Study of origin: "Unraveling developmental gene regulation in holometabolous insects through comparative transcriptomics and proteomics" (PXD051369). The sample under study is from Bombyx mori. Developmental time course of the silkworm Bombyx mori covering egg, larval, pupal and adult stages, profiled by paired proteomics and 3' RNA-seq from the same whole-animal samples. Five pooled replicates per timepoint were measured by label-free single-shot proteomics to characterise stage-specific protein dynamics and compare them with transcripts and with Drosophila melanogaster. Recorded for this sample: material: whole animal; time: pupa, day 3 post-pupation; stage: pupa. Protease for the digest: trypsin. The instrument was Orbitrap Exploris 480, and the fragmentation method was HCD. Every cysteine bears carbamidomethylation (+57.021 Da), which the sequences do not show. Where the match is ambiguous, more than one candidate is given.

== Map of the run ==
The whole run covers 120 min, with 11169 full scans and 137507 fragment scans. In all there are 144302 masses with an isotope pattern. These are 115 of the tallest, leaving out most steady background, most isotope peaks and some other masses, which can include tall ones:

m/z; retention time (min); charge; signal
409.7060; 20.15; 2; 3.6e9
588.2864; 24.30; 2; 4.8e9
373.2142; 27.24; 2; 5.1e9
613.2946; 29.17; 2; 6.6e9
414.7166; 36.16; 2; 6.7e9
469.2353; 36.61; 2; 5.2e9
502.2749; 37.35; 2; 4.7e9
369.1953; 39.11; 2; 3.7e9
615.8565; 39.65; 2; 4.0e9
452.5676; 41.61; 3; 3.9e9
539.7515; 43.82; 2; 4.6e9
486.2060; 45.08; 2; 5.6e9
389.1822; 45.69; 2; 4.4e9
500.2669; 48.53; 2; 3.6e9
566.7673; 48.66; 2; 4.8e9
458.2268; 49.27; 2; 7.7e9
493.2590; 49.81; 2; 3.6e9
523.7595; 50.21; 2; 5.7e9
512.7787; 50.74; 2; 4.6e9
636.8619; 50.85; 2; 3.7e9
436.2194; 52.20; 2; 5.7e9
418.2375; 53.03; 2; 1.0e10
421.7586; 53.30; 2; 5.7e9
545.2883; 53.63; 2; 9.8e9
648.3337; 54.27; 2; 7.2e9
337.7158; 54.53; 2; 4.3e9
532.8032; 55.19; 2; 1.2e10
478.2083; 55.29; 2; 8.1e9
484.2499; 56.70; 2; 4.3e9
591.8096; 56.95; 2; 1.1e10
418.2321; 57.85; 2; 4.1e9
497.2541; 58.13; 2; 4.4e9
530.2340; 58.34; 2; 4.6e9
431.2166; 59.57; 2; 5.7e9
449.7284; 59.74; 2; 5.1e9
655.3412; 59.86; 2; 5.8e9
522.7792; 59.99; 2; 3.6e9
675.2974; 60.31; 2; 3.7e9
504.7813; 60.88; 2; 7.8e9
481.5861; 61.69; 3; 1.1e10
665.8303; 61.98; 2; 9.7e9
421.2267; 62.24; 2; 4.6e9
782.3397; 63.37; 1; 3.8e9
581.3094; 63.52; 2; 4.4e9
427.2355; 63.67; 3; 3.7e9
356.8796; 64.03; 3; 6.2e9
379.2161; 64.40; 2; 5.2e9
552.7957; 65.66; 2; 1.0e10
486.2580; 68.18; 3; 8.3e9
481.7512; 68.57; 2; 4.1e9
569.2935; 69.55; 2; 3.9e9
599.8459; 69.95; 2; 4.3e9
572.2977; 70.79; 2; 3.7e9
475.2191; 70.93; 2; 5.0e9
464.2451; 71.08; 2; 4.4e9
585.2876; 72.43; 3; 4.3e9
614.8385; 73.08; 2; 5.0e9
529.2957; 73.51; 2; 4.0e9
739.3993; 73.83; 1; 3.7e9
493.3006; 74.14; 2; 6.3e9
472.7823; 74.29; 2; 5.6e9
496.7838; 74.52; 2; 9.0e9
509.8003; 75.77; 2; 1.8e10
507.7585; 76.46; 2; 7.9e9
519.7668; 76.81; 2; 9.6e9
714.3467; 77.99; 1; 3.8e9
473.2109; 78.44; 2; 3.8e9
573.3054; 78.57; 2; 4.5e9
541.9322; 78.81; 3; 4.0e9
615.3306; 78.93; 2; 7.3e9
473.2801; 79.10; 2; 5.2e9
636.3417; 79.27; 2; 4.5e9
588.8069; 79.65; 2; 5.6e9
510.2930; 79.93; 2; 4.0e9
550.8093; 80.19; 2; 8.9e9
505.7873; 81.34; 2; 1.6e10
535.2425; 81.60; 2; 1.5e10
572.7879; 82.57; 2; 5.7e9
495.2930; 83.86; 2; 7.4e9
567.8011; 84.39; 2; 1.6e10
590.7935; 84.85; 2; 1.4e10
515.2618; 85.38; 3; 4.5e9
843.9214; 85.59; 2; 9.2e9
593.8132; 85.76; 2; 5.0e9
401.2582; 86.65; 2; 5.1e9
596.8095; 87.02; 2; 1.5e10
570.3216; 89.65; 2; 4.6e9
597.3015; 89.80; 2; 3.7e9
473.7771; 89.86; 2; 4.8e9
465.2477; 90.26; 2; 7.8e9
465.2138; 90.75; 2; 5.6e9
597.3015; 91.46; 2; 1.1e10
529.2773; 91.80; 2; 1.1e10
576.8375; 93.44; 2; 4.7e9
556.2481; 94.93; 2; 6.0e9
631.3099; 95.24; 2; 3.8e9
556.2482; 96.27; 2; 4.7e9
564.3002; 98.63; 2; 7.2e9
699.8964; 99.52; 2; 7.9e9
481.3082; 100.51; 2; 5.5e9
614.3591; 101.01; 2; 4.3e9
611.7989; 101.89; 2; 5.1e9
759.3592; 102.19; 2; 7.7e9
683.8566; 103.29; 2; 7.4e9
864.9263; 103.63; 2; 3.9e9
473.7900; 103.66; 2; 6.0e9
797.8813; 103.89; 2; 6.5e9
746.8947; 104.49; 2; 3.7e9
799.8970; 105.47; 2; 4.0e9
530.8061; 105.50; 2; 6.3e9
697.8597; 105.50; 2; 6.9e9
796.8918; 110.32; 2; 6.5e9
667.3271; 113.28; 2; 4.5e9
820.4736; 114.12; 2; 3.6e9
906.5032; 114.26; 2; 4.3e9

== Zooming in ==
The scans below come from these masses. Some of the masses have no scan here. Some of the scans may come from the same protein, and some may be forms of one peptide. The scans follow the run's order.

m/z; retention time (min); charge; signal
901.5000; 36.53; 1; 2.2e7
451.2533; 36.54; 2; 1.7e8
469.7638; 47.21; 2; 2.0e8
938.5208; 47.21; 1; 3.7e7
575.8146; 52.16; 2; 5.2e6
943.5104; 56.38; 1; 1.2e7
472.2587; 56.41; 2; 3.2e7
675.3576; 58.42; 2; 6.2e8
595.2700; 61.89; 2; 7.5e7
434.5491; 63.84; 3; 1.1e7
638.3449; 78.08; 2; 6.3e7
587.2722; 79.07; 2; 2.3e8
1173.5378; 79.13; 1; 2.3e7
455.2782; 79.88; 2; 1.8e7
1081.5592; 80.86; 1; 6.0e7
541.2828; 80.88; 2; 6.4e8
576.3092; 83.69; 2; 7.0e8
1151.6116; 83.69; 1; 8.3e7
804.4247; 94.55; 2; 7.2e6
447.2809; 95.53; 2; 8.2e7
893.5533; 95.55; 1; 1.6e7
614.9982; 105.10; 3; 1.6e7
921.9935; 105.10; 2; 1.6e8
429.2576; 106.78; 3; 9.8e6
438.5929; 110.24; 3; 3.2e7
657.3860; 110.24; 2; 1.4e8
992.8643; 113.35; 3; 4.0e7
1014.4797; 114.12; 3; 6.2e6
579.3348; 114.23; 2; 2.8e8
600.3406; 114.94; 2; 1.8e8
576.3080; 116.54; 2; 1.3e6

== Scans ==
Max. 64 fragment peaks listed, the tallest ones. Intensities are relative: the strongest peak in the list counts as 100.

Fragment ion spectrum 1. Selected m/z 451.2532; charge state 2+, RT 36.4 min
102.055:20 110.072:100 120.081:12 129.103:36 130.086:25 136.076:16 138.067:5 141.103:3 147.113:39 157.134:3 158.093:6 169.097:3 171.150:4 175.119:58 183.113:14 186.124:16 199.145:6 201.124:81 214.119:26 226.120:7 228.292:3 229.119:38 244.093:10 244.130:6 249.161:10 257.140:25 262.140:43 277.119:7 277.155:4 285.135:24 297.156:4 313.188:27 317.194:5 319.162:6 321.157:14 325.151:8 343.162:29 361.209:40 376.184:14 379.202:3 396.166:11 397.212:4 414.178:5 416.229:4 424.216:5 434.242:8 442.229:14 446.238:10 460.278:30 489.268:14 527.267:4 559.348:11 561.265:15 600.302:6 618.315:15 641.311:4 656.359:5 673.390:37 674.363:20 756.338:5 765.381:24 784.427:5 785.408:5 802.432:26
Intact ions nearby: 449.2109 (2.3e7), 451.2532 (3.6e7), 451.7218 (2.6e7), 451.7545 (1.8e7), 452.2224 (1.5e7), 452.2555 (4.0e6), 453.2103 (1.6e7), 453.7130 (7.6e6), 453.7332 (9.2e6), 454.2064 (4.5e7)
ID: VENVVVDK [0.99]
From: Uncharacterized protein (A0A8R2AQY1)
Identified fragments:
- y1+, 147.11
- y2+, 262.14
- y3+, 361.21
- y4+, 460.28
- y5+, 559.35
- y6+, 673.39
- y7+, 802.43
- b2+, 229.12
- b3+, 343.16
- b4+, 442.23
- y1-H2O+, 129.10
- y1-NH3+, 130.09
- y2-H2O+, 244.13
- y6-NH3+, 656.36
- y7-H2O+, 784.43
- y7-NH3+, 785.41
- b3-H2O+, 325.15
- b4-H2O+, 424.22
- a2+, 201.12
- internal-VV-CO, 171.15
- internal-NV-CO, 186.12
- internal-VV, 199.15
- internal-NV, 214.12
- internal-EN, 244.09
- internal-NVV, 313.19
- Imm-E, 102.06
Probably mixed in: HFELGGDK, 2+, precursor 451.72. Ions: b2+ 285.14, y3+ 319.16, y4+ 376.18, b3+ 414.18, y5+ 489.27, b4+ 527.27, y6+ 618.32, b7+ 756.34, y7+ 765.38

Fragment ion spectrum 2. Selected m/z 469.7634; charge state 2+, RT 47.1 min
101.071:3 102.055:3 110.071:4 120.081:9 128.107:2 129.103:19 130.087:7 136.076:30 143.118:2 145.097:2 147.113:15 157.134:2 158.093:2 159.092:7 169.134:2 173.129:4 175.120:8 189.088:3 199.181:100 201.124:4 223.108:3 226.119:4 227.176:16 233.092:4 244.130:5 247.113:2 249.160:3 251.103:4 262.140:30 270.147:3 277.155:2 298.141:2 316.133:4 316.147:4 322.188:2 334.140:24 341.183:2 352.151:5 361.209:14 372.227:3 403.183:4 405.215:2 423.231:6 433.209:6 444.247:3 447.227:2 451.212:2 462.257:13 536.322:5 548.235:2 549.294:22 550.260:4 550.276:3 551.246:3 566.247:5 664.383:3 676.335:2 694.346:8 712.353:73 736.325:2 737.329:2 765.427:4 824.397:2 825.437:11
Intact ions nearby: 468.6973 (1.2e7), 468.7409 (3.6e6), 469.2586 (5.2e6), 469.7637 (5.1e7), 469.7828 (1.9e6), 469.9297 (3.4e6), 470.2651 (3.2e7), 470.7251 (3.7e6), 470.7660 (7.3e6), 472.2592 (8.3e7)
ID: LIYSTVDK [0.99]
From: Uncharacterized protein (A0A8R2AQY1)
Identified fragments:
- y1+, 147.11
- y2+, 262.14
- y3+, 361.21
- y4+, 462.26
- y5+, 549.29
- y6+, 712.35
- y7+, 825.44
- b2+, 227.18
- y1-H2O+, 129.10
- y1-NH3+, 130.09
- y2-H2O+, 244.13
- y4-H2O+, 444.25
- y6-H2O+, 694.35
- b3-H2O+, 372.23
- a2+, 199.18
- internal-TV-CO, 173.13
- internal-ST, 189.09
- internal-TV, 201.12
- internal-YS-CO, 223.11
- internal-YS-H2O, 233.09
- internal-IY-CO, 249.16
- internal-YS, 251.10
- internal-IY, 277.16
- internal-YST-H2O, 334.14
- internal-YST, 352.15
- internal-STVD, 403.18
- Imm-Y, 136.08

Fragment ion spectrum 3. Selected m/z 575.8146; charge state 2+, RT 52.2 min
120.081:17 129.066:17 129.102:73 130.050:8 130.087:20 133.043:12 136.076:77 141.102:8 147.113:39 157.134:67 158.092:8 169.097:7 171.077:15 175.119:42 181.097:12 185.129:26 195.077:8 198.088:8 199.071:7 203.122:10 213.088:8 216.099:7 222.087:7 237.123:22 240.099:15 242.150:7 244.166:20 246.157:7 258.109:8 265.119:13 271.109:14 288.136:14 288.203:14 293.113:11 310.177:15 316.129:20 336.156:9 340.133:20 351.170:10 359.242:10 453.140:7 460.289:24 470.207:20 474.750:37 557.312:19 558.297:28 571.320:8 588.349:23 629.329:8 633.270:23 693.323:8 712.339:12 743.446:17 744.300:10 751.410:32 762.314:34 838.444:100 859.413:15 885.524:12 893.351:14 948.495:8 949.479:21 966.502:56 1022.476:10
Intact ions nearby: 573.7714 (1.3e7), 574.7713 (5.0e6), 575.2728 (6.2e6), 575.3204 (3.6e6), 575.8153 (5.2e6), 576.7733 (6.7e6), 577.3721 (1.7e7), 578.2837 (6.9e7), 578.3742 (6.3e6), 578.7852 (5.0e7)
ID: ALQSYQTALR [0.99]
From: Uncharacterized protein (A0A8R2AQY1)
Identified fragments:
- y1+, 175.12
- y2+, 288.20
- y3+, 359.24
- y4+, 460.29
- y5+, 588.35
- y6+, 751.41
- y7+, 838.44
- y8+, 966.50
- b2+, 185.13
- y1-NH3+, 158.09
- y5-NH3+, 571.32
- y8-H2O+, 948.50
- y8-NH3+, 949.48
- y8-H2O++, 474.75
- a2+, 157.13
- internal-QS-H2O, 198.09
- internal-QS, 216.10
- internal-LQ, 242.15
- Imm-Y, 136.08

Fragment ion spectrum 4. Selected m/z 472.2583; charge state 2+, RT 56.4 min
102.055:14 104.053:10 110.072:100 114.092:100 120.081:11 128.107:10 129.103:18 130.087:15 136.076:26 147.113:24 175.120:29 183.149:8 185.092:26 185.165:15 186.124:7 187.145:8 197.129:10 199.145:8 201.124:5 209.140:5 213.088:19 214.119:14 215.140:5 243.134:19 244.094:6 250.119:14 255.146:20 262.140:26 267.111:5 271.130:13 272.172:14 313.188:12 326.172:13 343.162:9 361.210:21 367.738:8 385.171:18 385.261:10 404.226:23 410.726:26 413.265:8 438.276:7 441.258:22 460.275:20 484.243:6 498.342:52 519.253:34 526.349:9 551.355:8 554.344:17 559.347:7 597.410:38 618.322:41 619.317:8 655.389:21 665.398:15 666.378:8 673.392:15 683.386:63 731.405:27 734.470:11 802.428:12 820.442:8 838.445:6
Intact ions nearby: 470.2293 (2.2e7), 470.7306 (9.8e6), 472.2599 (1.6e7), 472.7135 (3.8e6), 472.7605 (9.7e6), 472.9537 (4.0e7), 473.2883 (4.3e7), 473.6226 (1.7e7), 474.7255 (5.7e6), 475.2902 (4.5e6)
Relative to scan 1, the neutral mass is about 42.01 Da heavier. Shared peaks include that scan's y1+, y2+, y3+, y4+, y5+, y6+ and y7+. Shifted by that mass: scan 1's b2+ to 271.13, b3+ to 385.17, b4+ to 484.24.
ID: (ac)-VENVVVDK [0.90]
From: Uncharacterized protein (A0A8R2AQY1)
Identified fragments:
- y1+, 147.11
- y2+, 262.14
- y3+, 361.21
- y4+, 460.28
- y5+, 559.35
- y6+, 673.39
- y7+, 802.43
- b2+, 271.13
- b3+, 385.17
- b4+, 484.24
- y1-H2O+, 129.10
- y1-NH3+, 130.09
- a1+, 114.09
- a2+, 243.13
- internal-NVV, 313.19
- internal-ENV, 343.16
- Imm-E, 102.06

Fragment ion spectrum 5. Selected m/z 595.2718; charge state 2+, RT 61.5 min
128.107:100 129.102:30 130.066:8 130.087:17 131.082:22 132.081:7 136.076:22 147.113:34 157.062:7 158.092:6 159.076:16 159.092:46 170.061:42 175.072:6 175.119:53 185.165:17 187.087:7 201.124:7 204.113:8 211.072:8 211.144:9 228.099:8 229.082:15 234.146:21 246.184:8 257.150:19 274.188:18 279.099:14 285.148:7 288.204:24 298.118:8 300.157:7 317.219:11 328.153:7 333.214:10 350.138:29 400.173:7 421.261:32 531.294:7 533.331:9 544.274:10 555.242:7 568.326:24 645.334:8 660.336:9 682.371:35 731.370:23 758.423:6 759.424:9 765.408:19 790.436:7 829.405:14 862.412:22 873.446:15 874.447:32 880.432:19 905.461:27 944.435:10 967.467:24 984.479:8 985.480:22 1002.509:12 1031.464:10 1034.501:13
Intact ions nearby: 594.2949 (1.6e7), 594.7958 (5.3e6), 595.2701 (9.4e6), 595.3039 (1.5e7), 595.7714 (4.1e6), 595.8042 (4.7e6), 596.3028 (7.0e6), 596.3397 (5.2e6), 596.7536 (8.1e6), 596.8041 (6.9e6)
ID: ASSDM(ox)NFFVR [0.99]
From: Uncharacterized protein (A0A8R2AQY1)
Identified fragments:
- y1+, 175.12
- y2+, 274.19
- y3+, 421.26
- y4+, 568.33
- y5+, 682.37
- y6+, 829.41
- y7+, 944.44
- y8+, 1031.46
- b2+, 159.08
- y1-NH3+, 158.09
- y6-CH4SO+, 765.41
- y7-CH4SO+, 880.43
- y8-CH4SO+, 967.47
- b3-H2O+, 228.10
- a2+, 131.08

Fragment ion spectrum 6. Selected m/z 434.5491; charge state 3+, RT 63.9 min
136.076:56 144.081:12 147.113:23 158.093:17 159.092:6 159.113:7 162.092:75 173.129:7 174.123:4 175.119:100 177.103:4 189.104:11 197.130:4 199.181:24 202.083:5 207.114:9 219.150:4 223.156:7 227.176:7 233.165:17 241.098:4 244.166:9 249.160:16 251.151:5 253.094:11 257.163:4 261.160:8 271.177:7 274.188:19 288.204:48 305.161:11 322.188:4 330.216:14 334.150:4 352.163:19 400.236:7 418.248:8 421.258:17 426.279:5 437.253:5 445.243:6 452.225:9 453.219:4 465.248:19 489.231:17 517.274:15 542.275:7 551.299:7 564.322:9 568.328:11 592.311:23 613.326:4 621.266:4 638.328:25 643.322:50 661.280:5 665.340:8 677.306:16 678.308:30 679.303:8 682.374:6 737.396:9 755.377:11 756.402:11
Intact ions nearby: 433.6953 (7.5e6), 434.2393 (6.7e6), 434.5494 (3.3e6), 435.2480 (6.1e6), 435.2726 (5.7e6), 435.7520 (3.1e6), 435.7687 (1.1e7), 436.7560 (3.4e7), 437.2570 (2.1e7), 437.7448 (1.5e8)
Relative to scan 5, this peptide measures about 112.10 Da heavier. The peaks in common include that scan's y1+, y2+, y3+, y4+ and y5+.
ID: KASSDMNFFVR [0.99]
From: Uncharacterized protein (A0A8R2AQY1)
Identified fragments:
- y1+, 175.12
- y2+, 274.19
- y3+, 421.26
- y4+, 568.33
- y5+, 682.37
- b5+, 489.23
- y1-NH3+, 158.09
- y2-NH3+, 257.16
- y4-NH3+, 551.30
- y5-NH3+, 665.34
Probably mixed in: HDVIVVSVNYR, 3+, precursor 434.24. Ions: b2+ 253.09, b3+ 352.16, y3+ 452.23, b4+ 465.25, y5+ 638.33, y6+ 737.40

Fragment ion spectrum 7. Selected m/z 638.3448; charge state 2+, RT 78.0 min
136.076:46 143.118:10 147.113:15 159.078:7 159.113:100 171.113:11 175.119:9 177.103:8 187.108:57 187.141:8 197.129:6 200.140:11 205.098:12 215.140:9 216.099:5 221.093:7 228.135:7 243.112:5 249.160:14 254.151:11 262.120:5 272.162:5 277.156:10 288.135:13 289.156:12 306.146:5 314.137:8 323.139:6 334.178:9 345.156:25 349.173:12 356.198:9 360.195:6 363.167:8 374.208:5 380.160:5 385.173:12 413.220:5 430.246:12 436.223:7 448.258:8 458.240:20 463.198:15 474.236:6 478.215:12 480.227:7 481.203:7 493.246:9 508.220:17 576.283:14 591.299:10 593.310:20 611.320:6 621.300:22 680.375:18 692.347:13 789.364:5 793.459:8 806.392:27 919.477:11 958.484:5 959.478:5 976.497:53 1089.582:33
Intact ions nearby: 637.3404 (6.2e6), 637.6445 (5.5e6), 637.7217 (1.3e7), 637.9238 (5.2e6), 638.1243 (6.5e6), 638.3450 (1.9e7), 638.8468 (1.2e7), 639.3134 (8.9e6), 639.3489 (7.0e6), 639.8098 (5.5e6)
ID: SVLGLNTLESDK [0.99]
From: Uncharacterized protein (A0A8R2AQY1)
Identified fragments:
- y1+, 147.11
- y3+, 349.17
- y4+, 478.22
- y5+, 591.30
- y6+, 692.35
- y7+, 806.39
- y8+, 919.48
- y9+, 976.50
- y10+, 1089.58
- b2+, 187.11
- y7-NH3+, 789.36
- y9-H2O+, 958.48
- y9-NH3+, 959.48
- a2+, 159.11
- internal-LG-CO, 143.12
- internal-LG, 171.11
- internal-TL-H2O, 197.13
- internal-LN-CO, 200.14
- internal-TL, 215.14
- internal-NT, 216.10
- internal-LN, 228.14

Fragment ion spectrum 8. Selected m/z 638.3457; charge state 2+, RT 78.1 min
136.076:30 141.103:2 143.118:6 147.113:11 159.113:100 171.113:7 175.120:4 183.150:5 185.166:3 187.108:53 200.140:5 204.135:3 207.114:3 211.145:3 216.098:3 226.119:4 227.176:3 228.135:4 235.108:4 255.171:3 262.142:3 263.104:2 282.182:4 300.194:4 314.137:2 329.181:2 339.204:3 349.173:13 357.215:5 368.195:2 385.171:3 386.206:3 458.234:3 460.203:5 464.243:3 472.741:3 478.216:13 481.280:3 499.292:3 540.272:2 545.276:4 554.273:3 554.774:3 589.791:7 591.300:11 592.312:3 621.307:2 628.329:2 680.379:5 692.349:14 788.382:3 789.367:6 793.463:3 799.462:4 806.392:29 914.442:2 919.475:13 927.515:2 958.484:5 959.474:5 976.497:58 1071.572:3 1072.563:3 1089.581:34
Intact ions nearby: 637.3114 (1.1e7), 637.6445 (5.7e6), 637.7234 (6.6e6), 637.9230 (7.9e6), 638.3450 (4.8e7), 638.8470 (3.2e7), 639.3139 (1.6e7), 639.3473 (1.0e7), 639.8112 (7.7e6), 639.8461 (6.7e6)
The same precursor as scan 7 and at about the same time. Shared peaks include that scan's y3+, y4+, y5+, y6+, y7+, y8+, y9+ and y10+.
ID: SVLGLNTLESDK [0.99]
From: Uncharacterized protein (A0A8R2AQY1)
Identified fragments:
- y1+, 147.11
- y2+, 262.14
- y3+, 349.17
- y4+, 478.22
- y5+, 591.30
- y6+, 692.35
- y7+, 806.39
- y8+, 919.48
- y9+, 976.50
- y10+, 1089.58
- b2+, 187.11
- b3+, 300.19
- b4+, 357.22
- b9+, 927.52
- y4-H2O+, 460.20
- y7-H2O+, 788.38
- y7-NH3+, 789.37
- y9-H2O+, 958.48
- y9-NH3+, 959.47
- y10-H2O+, 1071.57
- y10-NH3+, 1072.56
- b3-H2O+, 282.18
- b4-H2O+, 339.20
- a2+, 159.11
- internal-LG-CO, 143.12
- internal-LG, 171.11
- internal-LN-CO, 200.14
- internal-NT, 216.10
- internal-LN, 228.14
- internal-LNT, 329.18
- internal-GLNT, 386.21

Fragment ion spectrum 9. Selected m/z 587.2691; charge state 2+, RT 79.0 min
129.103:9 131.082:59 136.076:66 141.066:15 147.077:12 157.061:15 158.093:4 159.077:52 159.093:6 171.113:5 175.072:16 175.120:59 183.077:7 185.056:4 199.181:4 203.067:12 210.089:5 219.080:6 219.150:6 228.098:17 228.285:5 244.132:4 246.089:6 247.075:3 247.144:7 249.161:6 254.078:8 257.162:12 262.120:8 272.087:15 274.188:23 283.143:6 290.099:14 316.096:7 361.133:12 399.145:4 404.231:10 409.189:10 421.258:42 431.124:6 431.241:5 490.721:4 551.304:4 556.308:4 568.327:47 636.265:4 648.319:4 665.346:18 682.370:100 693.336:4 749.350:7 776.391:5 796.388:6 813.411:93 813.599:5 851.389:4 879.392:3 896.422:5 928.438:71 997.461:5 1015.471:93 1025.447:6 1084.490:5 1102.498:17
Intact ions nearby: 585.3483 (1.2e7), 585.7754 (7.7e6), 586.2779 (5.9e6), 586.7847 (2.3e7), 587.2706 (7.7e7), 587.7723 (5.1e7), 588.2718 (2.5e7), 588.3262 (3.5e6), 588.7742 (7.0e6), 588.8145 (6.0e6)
Compared with scan 5, the neutral mass is about 16.01 Da lighter. Recurring here: that scan's b2+, y1+, y2+, y3+, y4+ and y5+. Shifted by that mass: that scan's y6+ to 813.41, y7+ to 928.44, y8+ to 1015.47.
ID: ASSDMNFFVR [0.90]
From: Uncharacterized protein (A0A8R2AQY1)
Identified fragments:
- y1+, 175.12
- y2+, 274.19
- y3+, 421.26
- y4+, 568.33
- y5+, 682.37
- y6+, 813.41
- y7+, 928.44
- y8+, 1015.47
- y9+, 1102.50
- b2+, 159.08
- b4+, 361.13
- y1-NH3+, 158.09
- y2-NH3+, 257.16
- y3-NH3+, 404.23
- y4-NH3+, 551.30
- y5-NH3+, 665.35
- y6-NH3+, 796.39
- y8-H2O+, 997.46
- y9-H2O+, 1084.49
- b2-H2O+, 141.07
- b3-H2O+, 228.10
- a2+, 131.08
- internal-SS-CO, 147.08
- internal-SS-H2O, 157.06
- internal-SS, 175.07
- internal-SD-H2O, 185.06
- internal-SD, 203.07
- internal-DM-CO, 219.08
- internal-FV-CO, 219.15
- internal-DM, 247.08
- internal-FV, 247.14
- internal-NF, 262.12
- internal-SSD-H2O, 272.09
- internal-SSD, 290.10
- internal-NFF, 409.19

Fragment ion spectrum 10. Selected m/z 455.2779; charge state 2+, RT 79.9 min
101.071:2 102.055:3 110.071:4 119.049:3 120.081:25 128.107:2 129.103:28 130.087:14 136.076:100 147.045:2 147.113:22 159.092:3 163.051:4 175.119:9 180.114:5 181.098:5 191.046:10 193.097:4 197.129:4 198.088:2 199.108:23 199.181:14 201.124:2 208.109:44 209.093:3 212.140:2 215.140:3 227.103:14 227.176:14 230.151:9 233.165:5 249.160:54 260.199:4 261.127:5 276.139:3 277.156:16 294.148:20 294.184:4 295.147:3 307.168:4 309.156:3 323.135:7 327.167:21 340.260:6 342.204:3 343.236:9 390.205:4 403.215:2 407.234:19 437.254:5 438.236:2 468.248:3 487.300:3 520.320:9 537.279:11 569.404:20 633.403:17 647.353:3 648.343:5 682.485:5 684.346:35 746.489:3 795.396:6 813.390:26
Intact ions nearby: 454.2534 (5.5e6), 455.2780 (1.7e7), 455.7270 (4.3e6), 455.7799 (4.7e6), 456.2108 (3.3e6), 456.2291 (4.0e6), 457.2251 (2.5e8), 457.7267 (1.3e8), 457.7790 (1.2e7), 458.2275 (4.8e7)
ID: YLLIIM(ox)K [0.98]
From: Uncharacterized protein (A0A8R2AQY1)
Identified fragments:
- y1+, 147.11
- y2+, 294.15
- y3+, 407.23
- y4+, 520.32
- y5+, 633.40
- y6+, 746.49
- b2+, 277.16
- y1-H2O+, 129.10
- y1-NH3+, 130.09
- y2-CH4SO+, 230.15
- y2-H2O+, 276.14
- y3-CH4SO+, 343.24
- y3-NH3+, 390.21
- y5-CH4SO+, 569.40
- y6-CH4SO+, 682.49
- a2+, 249.16
- internal-LLI, 340.26
- internal-LIIM(ox), 487.30
- Imm-Y, 136.08

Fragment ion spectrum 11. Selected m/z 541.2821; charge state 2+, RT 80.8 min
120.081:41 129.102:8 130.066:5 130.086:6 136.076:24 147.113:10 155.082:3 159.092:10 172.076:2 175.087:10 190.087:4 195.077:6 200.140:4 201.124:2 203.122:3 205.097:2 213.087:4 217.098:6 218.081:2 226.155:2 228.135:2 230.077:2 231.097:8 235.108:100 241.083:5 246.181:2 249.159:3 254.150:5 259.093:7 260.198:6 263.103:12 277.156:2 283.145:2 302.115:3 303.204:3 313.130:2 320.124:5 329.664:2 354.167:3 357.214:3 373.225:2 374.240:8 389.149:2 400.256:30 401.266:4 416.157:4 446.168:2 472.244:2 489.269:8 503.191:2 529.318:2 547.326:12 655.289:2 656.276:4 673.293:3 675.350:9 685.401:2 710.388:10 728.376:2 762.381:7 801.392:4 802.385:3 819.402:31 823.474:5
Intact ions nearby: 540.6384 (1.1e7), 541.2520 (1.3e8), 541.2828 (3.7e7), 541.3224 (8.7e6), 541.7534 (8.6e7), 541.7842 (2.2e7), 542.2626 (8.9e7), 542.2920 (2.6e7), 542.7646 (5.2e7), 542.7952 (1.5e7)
ID: EELYFPGVK [0.99]
From: Uncharacterized protein (A0A8R2AQY1)
Identified fragments:
- y1+, 147.11
- y2+, 246.18
- y3+, 303.20
- y4+, 400.26
- y5+, 547.33
- y6+, 710.39
- y7+, 823.47
- b2+, 259.09
- y1-H2O+, 129.10
- y1-NH3+, 130.09
- b2-H2O+, 241.08
- b3-H2O+, 354.17
- a2+, 231.10
- internal-PGV, 254.15
- Imm-F, 120.08
- Imm-Y, 136.08
Probably mixed in: DFGSWDNLK, 2+, precursor 541.25. Ions: y2+ 260.20, b2+ 263.10, b3+ 320.12, y3+ 374.24, y4+ 489.27, y5+ 675.35, y6+ 762.38, y7+ 819.40

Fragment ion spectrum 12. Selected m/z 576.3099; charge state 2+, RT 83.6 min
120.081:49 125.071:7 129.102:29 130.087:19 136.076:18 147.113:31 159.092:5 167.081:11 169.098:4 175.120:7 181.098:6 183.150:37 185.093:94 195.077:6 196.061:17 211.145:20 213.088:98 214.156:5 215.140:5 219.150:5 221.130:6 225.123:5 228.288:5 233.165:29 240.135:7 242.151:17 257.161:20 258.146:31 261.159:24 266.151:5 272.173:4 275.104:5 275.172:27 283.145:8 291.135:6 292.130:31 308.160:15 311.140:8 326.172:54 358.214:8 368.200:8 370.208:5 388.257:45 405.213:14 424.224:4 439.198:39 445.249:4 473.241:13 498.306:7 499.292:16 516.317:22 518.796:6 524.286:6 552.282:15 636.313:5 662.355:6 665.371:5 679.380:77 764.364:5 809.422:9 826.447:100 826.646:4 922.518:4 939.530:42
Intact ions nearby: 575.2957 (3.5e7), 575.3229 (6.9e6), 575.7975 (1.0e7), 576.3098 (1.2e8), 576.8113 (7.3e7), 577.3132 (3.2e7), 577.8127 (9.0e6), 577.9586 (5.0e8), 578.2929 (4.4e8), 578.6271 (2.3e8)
ID: DPLFYQLQK [0.99]
From: Uncharacterized protein (A0A8R2AQY1)
Identified fragments:
- y1+, 147.11
- y2+, 275.17
- y3+, 388.26
- y4+, 516.32
- y5+, 679.38
- y6+, 826.45
- y7+, 939.53
- y8++, 518.80
- b2+, 213.09
- b3+, 326.17
- b4+, 473.24
- b6+, 764.36
- y1-H2O+, 129.10
- y1-NH3+, 130.09
- y2-H2O+, 257.16
- y2-NH3+, 258.15
- y4-H2O+, 498.31
- y4-NH3+, 499.29
- y5-NH3+, 662.36
- y6-NH3+, 809.42
- y6-NH3++, 405.21
- b2-H2O+, 195.08
- b3-H2O+, 308.16
- a2+, 185.09
- a4+, 445.25
- internal-PL-CO, 183.15
- internal-PL, 211.15
- internal-QL-CO, 214.16
- internal-LF-CO, 233.17
- internal-QL, 242.15
- internal-LF, 261.16
- internal-FY-CO, 283.15
- internal-YQ, 292.13
- internal-FY, 311.14
- internal-PLF, 358.21
- internal-QLQ, 370.21
- internal-LFY, 424.22
- internal-FYQ, 439.20
- internal-LFYQ, 552.28
- Imm-F, 120.08
- Imm-Y, 136.08

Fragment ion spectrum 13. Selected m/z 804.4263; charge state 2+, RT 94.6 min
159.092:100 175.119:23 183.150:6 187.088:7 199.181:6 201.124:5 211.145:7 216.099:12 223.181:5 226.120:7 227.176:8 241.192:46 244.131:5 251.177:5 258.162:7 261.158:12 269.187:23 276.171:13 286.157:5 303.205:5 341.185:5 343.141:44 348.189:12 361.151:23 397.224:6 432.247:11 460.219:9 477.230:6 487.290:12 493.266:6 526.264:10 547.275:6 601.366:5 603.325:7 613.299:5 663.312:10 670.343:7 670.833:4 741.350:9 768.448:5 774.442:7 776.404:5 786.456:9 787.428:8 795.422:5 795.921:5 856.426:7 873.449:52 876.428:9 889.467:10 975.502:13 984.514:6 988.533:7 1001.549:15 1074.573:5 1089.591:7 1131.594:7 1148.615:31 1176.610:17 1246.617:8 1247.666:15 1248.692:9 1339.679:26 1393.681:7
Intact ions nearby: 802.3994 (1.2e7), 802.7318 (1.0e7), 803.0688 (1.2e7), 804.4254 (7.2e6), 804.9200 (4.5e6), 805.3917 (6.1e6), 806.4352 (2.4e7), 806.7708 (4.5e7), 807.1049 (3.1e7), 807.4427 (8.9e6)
ID: (ac)-LIYSTVDKVDEGVK [0.80]
From: Uncharacterized protein (A0A8R2AQY1), if the peptide is right
Identified fragments:
- y3+, 303.21
- y5+, 547.28
- y7+, 774.44
- y8+, 889.47
- y9+, 988.53
- y10+, 1089.59
- y12+, 1339.68
- y12++, 670.34
- b2+, 269.19
- b3+, 432.25
- b10+, 1176.61
- b2-H2O+, 251.18
- a2+, 241.19
- precursor-H2O++, 795.42
- precursor-NH3++, 795.92

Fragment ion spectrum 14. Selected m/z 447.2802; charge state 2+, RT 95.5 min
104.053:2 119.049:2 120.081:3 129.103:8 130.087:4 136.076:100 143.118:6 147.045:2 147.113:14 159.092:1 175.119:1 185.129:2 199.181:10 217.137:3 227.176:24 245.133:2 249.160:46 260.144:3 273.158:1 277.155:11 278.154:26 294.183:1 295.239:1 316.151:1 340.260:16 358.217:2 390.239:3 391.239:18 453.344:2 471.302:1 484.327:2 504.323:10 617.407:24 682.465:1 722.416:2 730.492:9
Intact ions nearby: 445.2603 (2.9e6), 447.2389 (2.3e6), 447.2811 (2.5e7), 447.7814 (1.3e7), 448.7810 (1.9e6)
Compared with scan 10, this peptide measures about 16.00 Da lighter. The peaks in common include scan 10's b2+ and y1+. Moved by the same mass: that scan's y2+ to 278.15, y3+ to 391.24, y4+ to 504.32, y5+ to 617.41, y6+ to 730.49.
ID: YLLIIMK [0.98]
From: Uncharacterized protein (A0A8R2AQY1)
Identified fragments:
- y1+, 147.11
- y2+, 278.15
- y3+, 391.24
- y4+, 504.32
- y5+, 617.41
- y6+, 730.49
- b2+, 277.16
- b3+, 390.24
- y1-H2O+, 129.10
- y1-NH3+, 130.09
- y2-H2O+, 260.14
- a2+, 249.16
- internal-LL-CO, 199.18
- internal-IM-CO, 217.14
- internal-LL, 227.18
- internal-IM, 245.13
- internal-LLI, 340.26
- internal-IIM, 358.22
- internal-LLII, 453.34
- internal-LIIM, 471.30
- Imm-M, 104.05
- Imm-Y, 136.08

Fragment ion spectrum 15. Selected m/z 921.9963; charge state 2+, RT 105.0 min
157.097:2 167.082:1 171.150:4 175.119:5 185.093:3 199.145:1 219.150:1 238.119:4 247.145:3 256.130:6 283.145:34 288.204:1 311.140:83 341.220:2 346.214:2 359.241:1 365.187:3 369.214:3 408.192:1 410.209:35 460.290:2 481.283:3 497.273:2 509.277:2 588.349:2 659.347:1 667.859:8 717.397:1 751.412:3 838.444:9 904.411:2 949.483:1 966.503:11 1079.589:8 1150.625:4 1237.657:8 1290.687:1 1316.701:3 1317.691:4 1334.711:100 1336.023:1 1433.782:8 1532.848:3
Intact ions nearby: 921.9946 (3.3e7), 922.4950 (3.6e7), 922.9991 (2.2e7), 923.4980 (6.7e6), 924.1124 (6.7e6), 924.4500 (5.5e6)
Against scan 3, the neutral mass is about 692.36 Da heavier. Shared peaks include that scan's y1+, y2+, y3+, y4+, y5+, y6+, y7+ and y8+.
ID: YFVVPSALQSYQTALR [0.99]
From: Uncharacterized protein (A0A8R2AQY1)
Identified fragments:
- y1+, 175.12
- y2+, 288.20
- y3+, 359.24
- y4+, 460.29
- y5+, 588.35
- y6+, 751.41
- y7+, 838.44
- y8+, 966.50
- y9+, 1079.59
- y10+, 1150.63
- y11+, 1237.66
- y12+, 1334.71
- y12++, 667.86
- y13+, 1433.78
- y13++, 717.40
- y14+, 1532.85
- b2+, 311.14
- b3+, 410.21
- b4+, 509.28
- y8-NH3+, 949.48
- y12-H2O+, 1316.70
- y12-NH3+, 1317.69
- y12-NH3++, 659.35
- a2+, 283.15
- a4+, 481.28
- internal-PS-CO, 157.10
- internal-PS-H2O, 167.08
- internal-VV-CO, 171.15
- internal-PS, 185.09
- internal-VV, 199.15
- internal-FV-CO, 219.15
- internal-PSA-H2O, 238.12
- internal-FV, 247.15
- internal-PSA, 256.13
- internal-FVV, 346.21
- internal-PSAL, 369.21
- internal-PSALQ, 497.27

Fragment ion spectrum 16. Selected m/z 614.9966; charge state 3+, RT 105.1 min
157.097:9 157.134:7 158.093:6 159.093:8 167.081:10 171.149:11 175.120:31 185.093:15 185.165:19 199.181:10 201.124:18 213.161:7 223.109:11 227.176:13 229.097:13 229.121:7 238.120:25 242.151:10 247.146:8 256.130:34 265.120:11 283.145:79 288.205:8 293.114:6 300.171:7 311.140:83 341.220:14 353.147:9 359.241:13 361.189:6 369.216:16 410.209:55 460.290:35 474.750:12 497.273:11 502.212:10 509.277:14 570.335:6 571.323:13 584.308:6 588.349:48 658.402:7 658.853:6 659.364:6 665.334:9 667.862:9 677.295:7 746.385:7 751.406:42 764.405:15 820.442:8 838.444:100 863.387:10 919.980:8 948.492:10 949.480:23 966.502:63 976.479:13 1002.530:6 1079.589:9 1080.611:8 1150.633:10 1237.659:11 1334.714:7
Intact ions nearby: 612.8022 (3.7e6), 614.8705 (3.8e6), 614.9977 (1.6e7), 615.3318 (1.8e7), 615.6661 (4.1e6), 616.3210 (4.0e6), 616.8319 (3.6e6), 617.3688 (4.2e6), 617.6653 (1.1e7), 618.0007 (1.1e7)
The same neutral mass as scan 15, at another charge and at about the same time. The peaks in common include that scan's y6+, y7+, y8+, y9+, y10+, y11+, y12+ and y12++.
ID: YFVVPSALQSYQTALR [0.99]
From: Uncharacterized protein (A0A8R2AQY1)
Identified fragments:
- y1+, 175.12
- y2+, 288.21
- y3+, 359.24
- y4+, 460.29
- y5+, 588.35
- y6+, 751.41
- y7+, 838.44
- y8+, 966.50
- y9+, 1079.59
- y10+, 1150.63
- y11+, 1237.66
- y12+, 1334.71
- y12++, 667.86
- b2+, 311.14
- b3+, 410.21
- b4+, 509.28
- b7+, 764.41
- y1-NH3+, 158.09
- y5-H2O+, 570.34
- y5-NH3+, 571.32
- y7-H2O+, 820.44
- y8-H2O+, 948.49
- y8-NH3+, 949.48
- y8-H2O++, 474.75
- y12-H2O++, 658.85
- b7-H2O+, 746.39
- a2+, 283.15
- internal-PS-CO, 157.10
- internal-PS-H2O, 167.08
- internal-PS, 185.09
- internal-PSA-H2O, 238.12
- internal-LQ, 242.15
- internal-FV, 247.15
- internal-PSA, 256.13
- internal-PSAL, 369.22
- internal-PSALQ, 497.27
- internal-PSALQS, 584.31

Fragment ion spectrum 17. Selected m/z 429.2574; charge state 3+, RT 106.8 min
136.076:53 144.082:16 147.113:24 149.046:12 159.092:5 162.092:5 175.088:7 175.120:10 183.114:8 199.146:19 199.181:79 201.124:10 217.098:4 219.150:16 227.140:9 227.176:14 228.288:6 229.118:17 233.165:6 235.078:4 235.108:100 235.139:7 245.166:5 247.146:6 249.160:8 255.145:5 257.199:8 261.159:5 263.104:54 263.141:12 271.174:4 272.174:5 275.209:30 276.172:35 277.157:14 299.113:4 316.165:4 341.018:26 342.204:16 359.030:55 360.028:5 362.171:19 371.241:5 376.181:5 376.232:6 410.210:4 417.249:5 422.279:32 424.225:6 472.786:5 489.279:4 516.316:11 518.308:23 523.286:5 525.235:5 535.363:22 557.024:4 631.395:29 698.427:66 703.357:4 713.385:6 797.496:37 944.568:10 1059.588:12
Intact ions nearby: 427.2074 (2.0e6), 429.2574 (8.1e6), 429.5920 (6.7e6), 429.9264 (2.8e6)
ID: LIDFVYLFKK [0.99]
From: Uncharacterized protein (A0A8R2AQY1)
Identified fragments:
- y1+, 147.11
- y2+, 275.21
- y3+, 422.28
- y4+, 535.36
- y5+, 698.43
- y6+, 797.50
- y7+, 944.57
- y7++, 472.79
- y8+, 1059.59
- b2+, 227.18
- b3+, 342.20
- y2-H2O+, 257.20
- a2+, 199.18
- internal-DFV, 362.17
- internal-FVY, 410.21
- internal-YLF, 424.23
- internal-DFVY, 525.24
- Imm-Y, 136.08

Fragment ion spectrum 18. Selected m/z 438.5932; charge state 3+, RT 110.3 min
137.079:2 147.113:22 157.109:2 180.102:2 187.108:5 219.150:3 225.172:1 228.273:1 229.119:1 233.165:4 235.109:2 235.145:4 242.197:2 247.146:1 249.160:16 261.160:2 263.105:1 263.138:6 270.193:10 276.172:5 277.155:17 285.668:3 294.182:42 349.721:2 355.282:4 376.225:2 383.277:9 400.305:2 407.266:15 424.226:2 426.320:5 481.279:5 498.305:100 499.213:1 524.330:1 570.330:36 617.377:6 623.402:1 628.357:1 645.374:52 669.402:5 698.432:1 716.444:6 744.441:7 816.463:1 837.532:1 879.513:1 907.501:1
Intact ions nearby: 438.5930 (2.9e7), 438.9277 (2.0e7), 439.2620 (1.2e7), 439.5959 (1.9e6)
ID: RLIDFVYLFK [0.99]
From: Uncharacterized protein (A0A8R2AQY1)
Identified fragments:
- y1+, 147.11
- y2+, 294.18
- y3+, 407.27
- y4+, 570.33
- y4++, 285.67
- y5+, 669.40
- y6+, 816.46
- b2+, 270.19
- b3+, 383.28
- b4+, 498.31
- b5+, 645.37
- b6+, 744.44
- b7+, 907.50
- y2-H2O+, 276.17
- y2-NH3+, 277.16
- b4-NH3+, 481.28
- a2+, 242.20
- a3+, 355.28
- a5+, 617.38
- a6+, 716.44
- a7+, 879.51
- internal-FV-CO, 219.15
- internal-ID, 229.12
- internal-LF-CO, 233.17
- internal-DF-CO, 235.11
- internal-VY-CO, 235.15
- internal-FV, 247.15
- internal-LF, 261.16
- internal-DF, 263.11
- internal-VY, 263.14
- internal-VYL, 376.23
- internal-YLF, 424.23

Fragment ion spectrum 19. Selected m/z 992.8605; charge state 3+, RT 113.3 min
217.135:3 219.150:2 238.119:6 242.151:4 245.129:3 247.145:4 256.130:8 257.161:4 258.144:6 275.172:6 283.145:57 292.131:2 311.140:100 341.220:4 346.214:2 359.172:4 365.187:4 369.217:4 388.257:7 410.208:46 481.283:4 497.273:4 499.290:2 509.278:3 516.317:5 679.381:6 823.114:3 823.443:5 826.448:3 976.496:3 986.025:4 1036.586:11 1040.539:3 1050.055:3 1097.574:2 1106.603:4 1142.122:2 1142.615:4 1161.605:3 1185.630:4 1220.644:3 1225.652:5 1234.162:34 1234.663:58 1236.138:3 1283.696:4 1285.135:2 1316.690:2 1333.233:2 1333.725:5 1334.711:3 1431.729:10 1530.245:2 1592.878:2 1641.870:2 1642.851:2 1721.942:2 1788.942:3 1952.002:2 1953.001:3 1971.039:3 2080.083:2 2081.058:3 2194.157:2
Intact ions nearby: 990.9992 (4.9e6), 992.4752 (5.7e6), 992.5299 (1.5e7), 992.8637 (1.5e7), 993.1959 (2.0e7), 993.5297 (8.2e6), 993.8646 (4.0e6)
ID: YFVVPSALQSYQTALRDPLFYQLQK selected as M+1 [0.99]
From: Uncharacterized protein (A0A8R2AQY1)
Identified fragments:
- y2+, 275.17
- y3+, 388.26
- y4+, 516.32
- y5+, 679.38
- y6+, 826.45
- y8+, 1036.59
- y13+, 1592.88
- y16+, 1971.04
- y16++, 986.03
- y17++, 1050.06
- y18++, 1106.60
- y19++, 1142.12
- y20++, 1185.63
- y21++, 1234.16
- y22++, 1283.70
- y23++, 1333.23
- b2+, 311.14
- b3+, 410.21
- b4+, 509.28
- y2-H2O+, 257.16
- y2-NH3+, 258.14
- y4-NH3+, 499.29
- y18-H2O+, 2194.16
- y21-NH3++, 1225.65
- a2+, 283.15
- a4+, 481.28
- internal-FV-CO, 219.15
- internal-PSA-H2O, 238.12
- internal-LQ, 242.15
- internal-FV, 247.15
- internal-PSA, 256.13
- internal-YQ, 292.13
- internal-FVV, 346.21
- internal-PSAL, 369.22
- internal-PSALQ, 497.27
- y19++ isotope, 1142.62
- y21++ isotope, 1234.66
- y23++ isotope, 1333.73

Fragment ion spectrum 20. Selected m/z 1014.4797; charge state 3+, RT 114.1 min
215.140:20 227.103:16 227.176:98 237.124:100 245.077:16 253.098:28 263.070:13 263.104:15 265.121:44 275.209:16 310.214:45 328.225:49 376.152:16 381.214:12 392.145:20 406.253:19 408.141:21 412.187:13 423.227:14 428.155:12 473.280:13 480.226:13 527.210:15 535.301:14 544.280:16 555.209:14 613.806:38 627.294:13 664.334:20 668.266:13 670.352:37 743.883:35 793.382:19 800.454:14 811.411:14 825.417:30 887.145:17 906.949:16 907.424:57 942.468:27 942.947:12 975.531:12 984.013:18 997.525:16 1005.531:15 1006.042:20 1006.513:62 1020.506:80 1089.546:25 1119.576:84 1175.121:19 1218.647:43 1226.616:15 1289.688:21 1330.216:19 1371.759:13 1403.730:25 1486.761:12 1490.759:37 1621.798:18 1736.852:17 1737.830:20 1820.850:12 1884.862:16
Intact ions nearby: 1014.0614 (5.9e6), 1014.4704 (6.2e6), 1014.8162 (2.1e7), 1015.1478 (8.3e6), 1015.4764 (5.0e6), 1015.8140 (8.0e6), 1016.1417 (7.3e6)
ID: LITYFDEYLM(ox)DMSNAVVLNEEEMKK [0.98]
From: Uncharacterized protein (A0A8R2AQY1)
Identified fragments:
- y2+, 275.21
- y3+, 406.25
- y4+, 535.30
- y5+, 664.33
- y6+, 793.38
- y7+, 907.42
- y8+, 1020.51
- y9+, 1119.58
- y10+, 1218.65
- y11+, 1289.69
- y12+, 1403.73
- y13+, 1490.76
- y14+, 1621.80
- y14++, 811.41
- y15+, 1736.85
- b2+, 227.18
- b3+, 328.23
- b3-H2O+, 310.21
- b4-H2O+, 473.28
- internal-IT, 215.14
- internal-TY-CO, 237.12
- internal-DE, 245.08
- internal-M(ox)D, 263.07
- internal-FD, 263.10
- internal-TY, 265.12
- internal-FDE, 392.15
- internal-DEY, 408.14
- internal-TYF, 412.19
- internal-YFDE, 555.21

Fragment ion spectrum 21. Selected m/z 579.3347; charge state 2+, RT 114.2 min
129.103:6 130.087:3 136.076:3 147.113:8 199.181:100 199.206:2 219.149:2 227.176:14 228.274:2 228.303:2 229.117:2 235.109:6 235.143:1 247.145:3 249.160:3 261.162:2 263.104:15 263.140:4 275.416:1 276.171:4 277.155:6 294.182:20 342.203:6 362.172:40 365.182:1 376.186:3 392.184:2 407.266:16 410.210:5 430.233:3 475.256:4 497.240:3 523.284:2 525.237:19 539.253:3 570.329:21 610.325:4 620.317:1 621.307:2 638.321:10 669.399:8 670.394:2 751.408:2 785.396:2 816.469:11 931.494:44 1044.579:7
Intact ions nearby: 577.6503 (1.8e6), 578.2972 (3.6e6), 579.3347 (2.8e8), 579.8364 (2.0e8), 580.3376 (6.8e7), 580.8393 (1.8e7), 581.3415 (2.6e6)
Against scan 17, the neutral mass is about 128.10 Da lighter. The peaks in common include that scan's b2+, b3+ and y1+. Moved by the same mass: scan 17's y3+ to 294.18 (y2+ here), y4+ to 407.27 (y3+ here), y5+ to 570.33 (y4+ here), y6+ to 669.40 (y5+ here), y7+ to 816.47 (y6+ here).
ID: LIDFVYLFK [0.99]
From: Uncharacterized protein (A0A8R2AQY1)
Identified fragments:
- y1+, 147.11
- y2+, 294.18
- y3+, 407.27
- y4+, 570.33
- y5+, 669.40
- y6+, 816.47
- y7+, 931.49
- y8+, 1044.58
- b2+, 227.18
- b3+, 342.20
- b6+, 751.41
- y1-H2O+, 129.10
- y1-NH3+, 130.09
- y2-H2O+, 276.17
- y2-NH3+, 277.16
- a2+, 199.18
- internal-FV-CO, 219.15
- internal-ID, 229.12
- internal-DF-CO, 235.11
- internal-VY-CO, 235.14
- internal-FV, 247.15
- internal-LF, 261.16
- internal-DF, 263.10
- internal-VY, 263.14
- internal-DFV, 362.17
- internal-IDF, 376.19
- internal-FVY, 410.21
- internal-IDFV, 475.26
- internal-DFVY, 525.24
- Imm-Y, 136.08

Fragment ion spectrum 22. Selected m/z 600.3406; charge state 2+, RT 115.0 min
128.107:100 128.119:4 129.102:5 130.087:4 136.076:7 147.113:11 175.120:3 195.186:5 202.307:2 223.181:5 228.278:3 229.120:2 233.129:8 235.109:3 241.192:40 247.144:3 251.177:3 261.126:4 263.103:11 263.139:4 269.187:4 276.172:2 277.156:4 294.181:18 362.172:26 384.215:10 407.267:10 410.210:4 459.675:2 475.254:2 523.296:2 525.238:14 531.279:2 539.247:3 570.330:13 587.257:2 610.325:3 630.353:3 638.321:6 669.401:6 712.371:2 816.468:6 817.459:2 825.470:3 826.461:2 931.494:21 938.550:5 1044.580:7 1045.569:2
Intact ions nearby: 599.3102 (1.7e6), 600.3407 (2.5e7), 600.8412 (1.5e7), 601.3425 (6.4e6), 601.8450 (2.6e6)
Against scan 21, the neutral mass is about 42.01 Da heavier. The peaks in common include that scan's y1+, y2+, y3+, y4+, y5+, y6+, y7+ and y8+. Shifted by that mass: scan 21's b2+ to 269.19, b3+ to 384.22.
ID: (ac)-LIDFVYLFK [0.90]
From: Uncharacterized protein (A0A8R2AQY1)
Identified fragments:
- y1+, 147.11
- y2+, 294.18
- y3+, 407.27
- y4+, 570.33
- y5+, 669.40
- y6+, 816.47
- y7+, 931.49
- y8+, 1044.58
- b2+, 269.19
- b3+, 384.22
- b4+, 531.28
- b5+, 630.35
- y1-H2O+, 129.10
- y1-NH3+, 130.09
- y2-H2O+, 276.17
- y2-NH3+, 277.16
- b2-H2O+, 251.18
- a1+, 128.11
- a2+, 241.19
- internal-ID, 229.12
- internal-DF-CO, 235.11
- internal-FV, 247.14
- internal-DF, 263.10
- internal-VY, 263.14
- internal-DFV, 362.17
- internal-FVY, 410.21
- internal-IDFV, 475.25
- internal-FVYL, 523.30
- internal-DFVY, 525.24
- Imm-Y, 136.08

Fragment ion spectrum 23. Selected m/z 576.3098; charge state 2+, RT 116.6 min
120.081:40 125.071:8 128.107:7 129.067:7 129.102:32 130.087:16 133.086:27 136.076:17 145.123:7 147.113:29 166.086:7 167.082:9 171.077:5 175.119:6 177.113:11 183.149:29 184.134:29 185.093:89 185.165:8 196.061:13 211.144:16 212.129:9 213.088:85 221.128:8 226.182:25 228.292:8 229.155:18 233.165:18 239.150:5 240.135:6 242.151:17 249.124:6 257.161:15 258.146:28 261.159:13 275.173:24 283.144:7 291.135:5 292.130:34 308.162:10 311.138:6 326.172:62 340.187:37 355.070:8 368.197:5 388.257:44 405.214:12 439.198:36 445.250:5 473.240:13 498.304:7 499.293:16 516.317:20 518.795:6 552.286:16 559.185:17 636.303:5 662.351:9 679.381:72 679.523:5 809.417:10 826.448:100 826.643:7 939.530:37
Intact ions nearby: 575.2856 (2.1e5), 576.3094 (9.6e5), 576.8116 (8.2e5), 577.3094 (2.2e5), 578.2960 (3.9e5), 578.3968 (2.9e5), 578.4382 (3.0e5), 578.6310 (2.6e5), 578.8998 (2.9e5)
The same precursor as scan 12, but 33 min later. Recurring here: that scan's y1+, y2+, y3+, y4+, y5+, y6+, y7+ and y8++.
ID: DPLFYQLQK [0.99]
From: Uncharacterized protein (A0A8R2AQY1)
Identified fragments:
- y1+, 147.11
- y2+, 275.17
- y3+, 388.26
- y4+, 516.32
- y5+, 679.38
- y6+, 826.45
- y7+, 939.53
- y8++, 518.80
- b2+, 213.09
- b3+, 326.17
- b4+, 473.24
- b5+, 636.30
- y1-H2O+, 129.10
- y1-NH3+, 130.09
- y2-H2O+, 257.16
- y2-NH3+, 258.15
- y4-H2O+, 498.30
- y4-NH3+, 499.29
- y5-NH3+, 662.35
- y6-NH3+, 809.42
- y6-NH3++, 405.21
- b3-H2O+, 308.16
- a2+, 185.09
- internal-PL-CO, 183.15
- internal-PL, 211.14
- internal-LF-CO, 233.17
- internal-QL, 242.15
- internal-LF, 261.16
- internal-FY-CO, 283.14
- internal-YQ, 292.13
- internal-FY, 311.14
- internal-FYQ, 439.20
- internal-LFYQ, 552.29
- Imm-F, 120.08
- Imm-Y, 136.08

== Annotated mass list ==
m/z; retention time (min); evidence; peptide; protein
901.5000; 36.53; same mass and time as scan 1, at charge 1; VENVVVDK; Uncharacterized protein (A0A8R2AQY1)
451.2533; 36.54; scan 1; VENVVVDK; Uncharacterized protein (A0A8R2AQY1)
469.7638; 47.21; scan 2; LIYSTVDK; Uncharacterized protein (A0A8R2AQY1)
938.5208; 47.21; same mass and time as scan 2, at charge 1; LIYSTVDK; Uncharacterized protein (A0A8R2AQY1)
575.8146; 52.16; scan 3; ALQSYQTALR; Uncharacterized protein (A0A8R2AQY1)
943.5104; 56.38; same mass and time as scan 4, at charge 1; (ac)-VENVVVDK; Uncharacterized protein (A0A8R2AQY1)
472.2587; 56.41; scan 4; (ac)-VENVVVDK; Uncharacterized protein (A0A8R2AQY1)
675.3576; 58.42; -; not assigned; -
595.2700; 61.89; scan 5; ASSDM(ox)NFFVR; Uncharacterized protein (A0A8R2AQY1)
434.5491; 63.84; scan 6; KASSDMNFFVR; Uncharacterized protein (A0A8R2AQY1)
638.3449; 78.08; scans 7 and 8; SVLGLNTLESDK; Uncharacterized protein (A0A8R2AQY1)
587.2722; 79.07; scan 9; ASSDMNFFVR; Uncharacterized protein (A0A8R2AQY1)
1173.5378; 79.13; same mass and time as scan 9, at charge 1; ASSDMNFFVR; Uncharacterized protein (A0A8R2AQY1)
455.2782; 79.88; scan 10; YLLIIM(ox)K; Uncharacterized protein (A0A8R2AQY1)
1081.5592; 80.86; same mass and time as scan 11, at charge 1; EELYFPGVK; Uncharacterized protein (A0A8R2AQY1)
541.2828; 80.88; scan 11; EELYFPGVK; Uncharacterized protein (A0A8R2AQY1)
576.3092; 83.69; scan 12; DPLFYQLQK; Uncharacterized protein (A0A8R2AQY1)
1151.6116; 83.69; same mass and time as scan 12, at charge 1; DPLFYQLQK; Uncharacterized protein (A0A8R2AQY1)
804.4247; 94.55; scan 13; (ac)-LIYSTVDKVDEGVK (uncertain); Uncharacterized protein (A0A8R2AQY1), if the peptide is right
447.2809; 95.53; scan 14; YLLIIMK; Uncharacterized protein (A0A8R2AQY1)
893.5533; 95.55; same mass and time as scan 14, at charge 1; YLLIIMK; Uncharacterized protein (A0A8R2AQY1)
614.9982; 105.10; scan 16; YFVVPSALQSYQTALR; Uncharacterized protein (A0A8R2AQY1)
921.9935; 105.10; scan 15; YFVVPSALQSYQTALR; Uncharacterized protein (A0A8R2AQY1)
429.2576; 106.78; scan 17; LIDFVYLFKK; Uncharacterized protein (A0A8R2AQY1)
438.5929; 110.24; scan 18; RLIDFVYLFK; Uncharacterized protein (A0A8R2AQY1)
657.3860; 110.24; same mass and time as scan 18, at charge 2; RLIDFVYLFK; Uncharacterized protein (A0A8R2AQY1)
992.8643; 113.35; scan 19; YFVVPSALQSYQTALRDPLFYQLQK selected as M+1; Uncharacterized protein (A0A8R2AQY1)
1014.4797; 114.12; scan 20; LITYFDEYLM(ox)DMSNAVVLNEEEMKK; Uncharacterized protein (A0A8R2AQY1)
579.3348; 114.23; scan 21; LIDFVYLFK; Uncharacterized protein (A0A8R2AQY1)
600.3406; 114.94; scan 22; (ac)-LIDFVYLFK; Uncharacterized protein (A0A8R2AQY1)
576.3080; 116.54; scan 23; DPLFYQLQK; Uncharacterized protein (A0A8R2AQY1)

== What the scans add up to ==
- Scans 1, 2, 3, 4, 5, 6, 7, 8, 9, 10, 11, 12, 14, 15, 16, 17, 18, 19, 20, 21, 22 and 23: 15 peptides of Uncharacterized protein (A0A8R2AQY1). These scans cover residues 365-372, 385-439 and 447-498 of its 743 residues. Scan 13 may belong here too.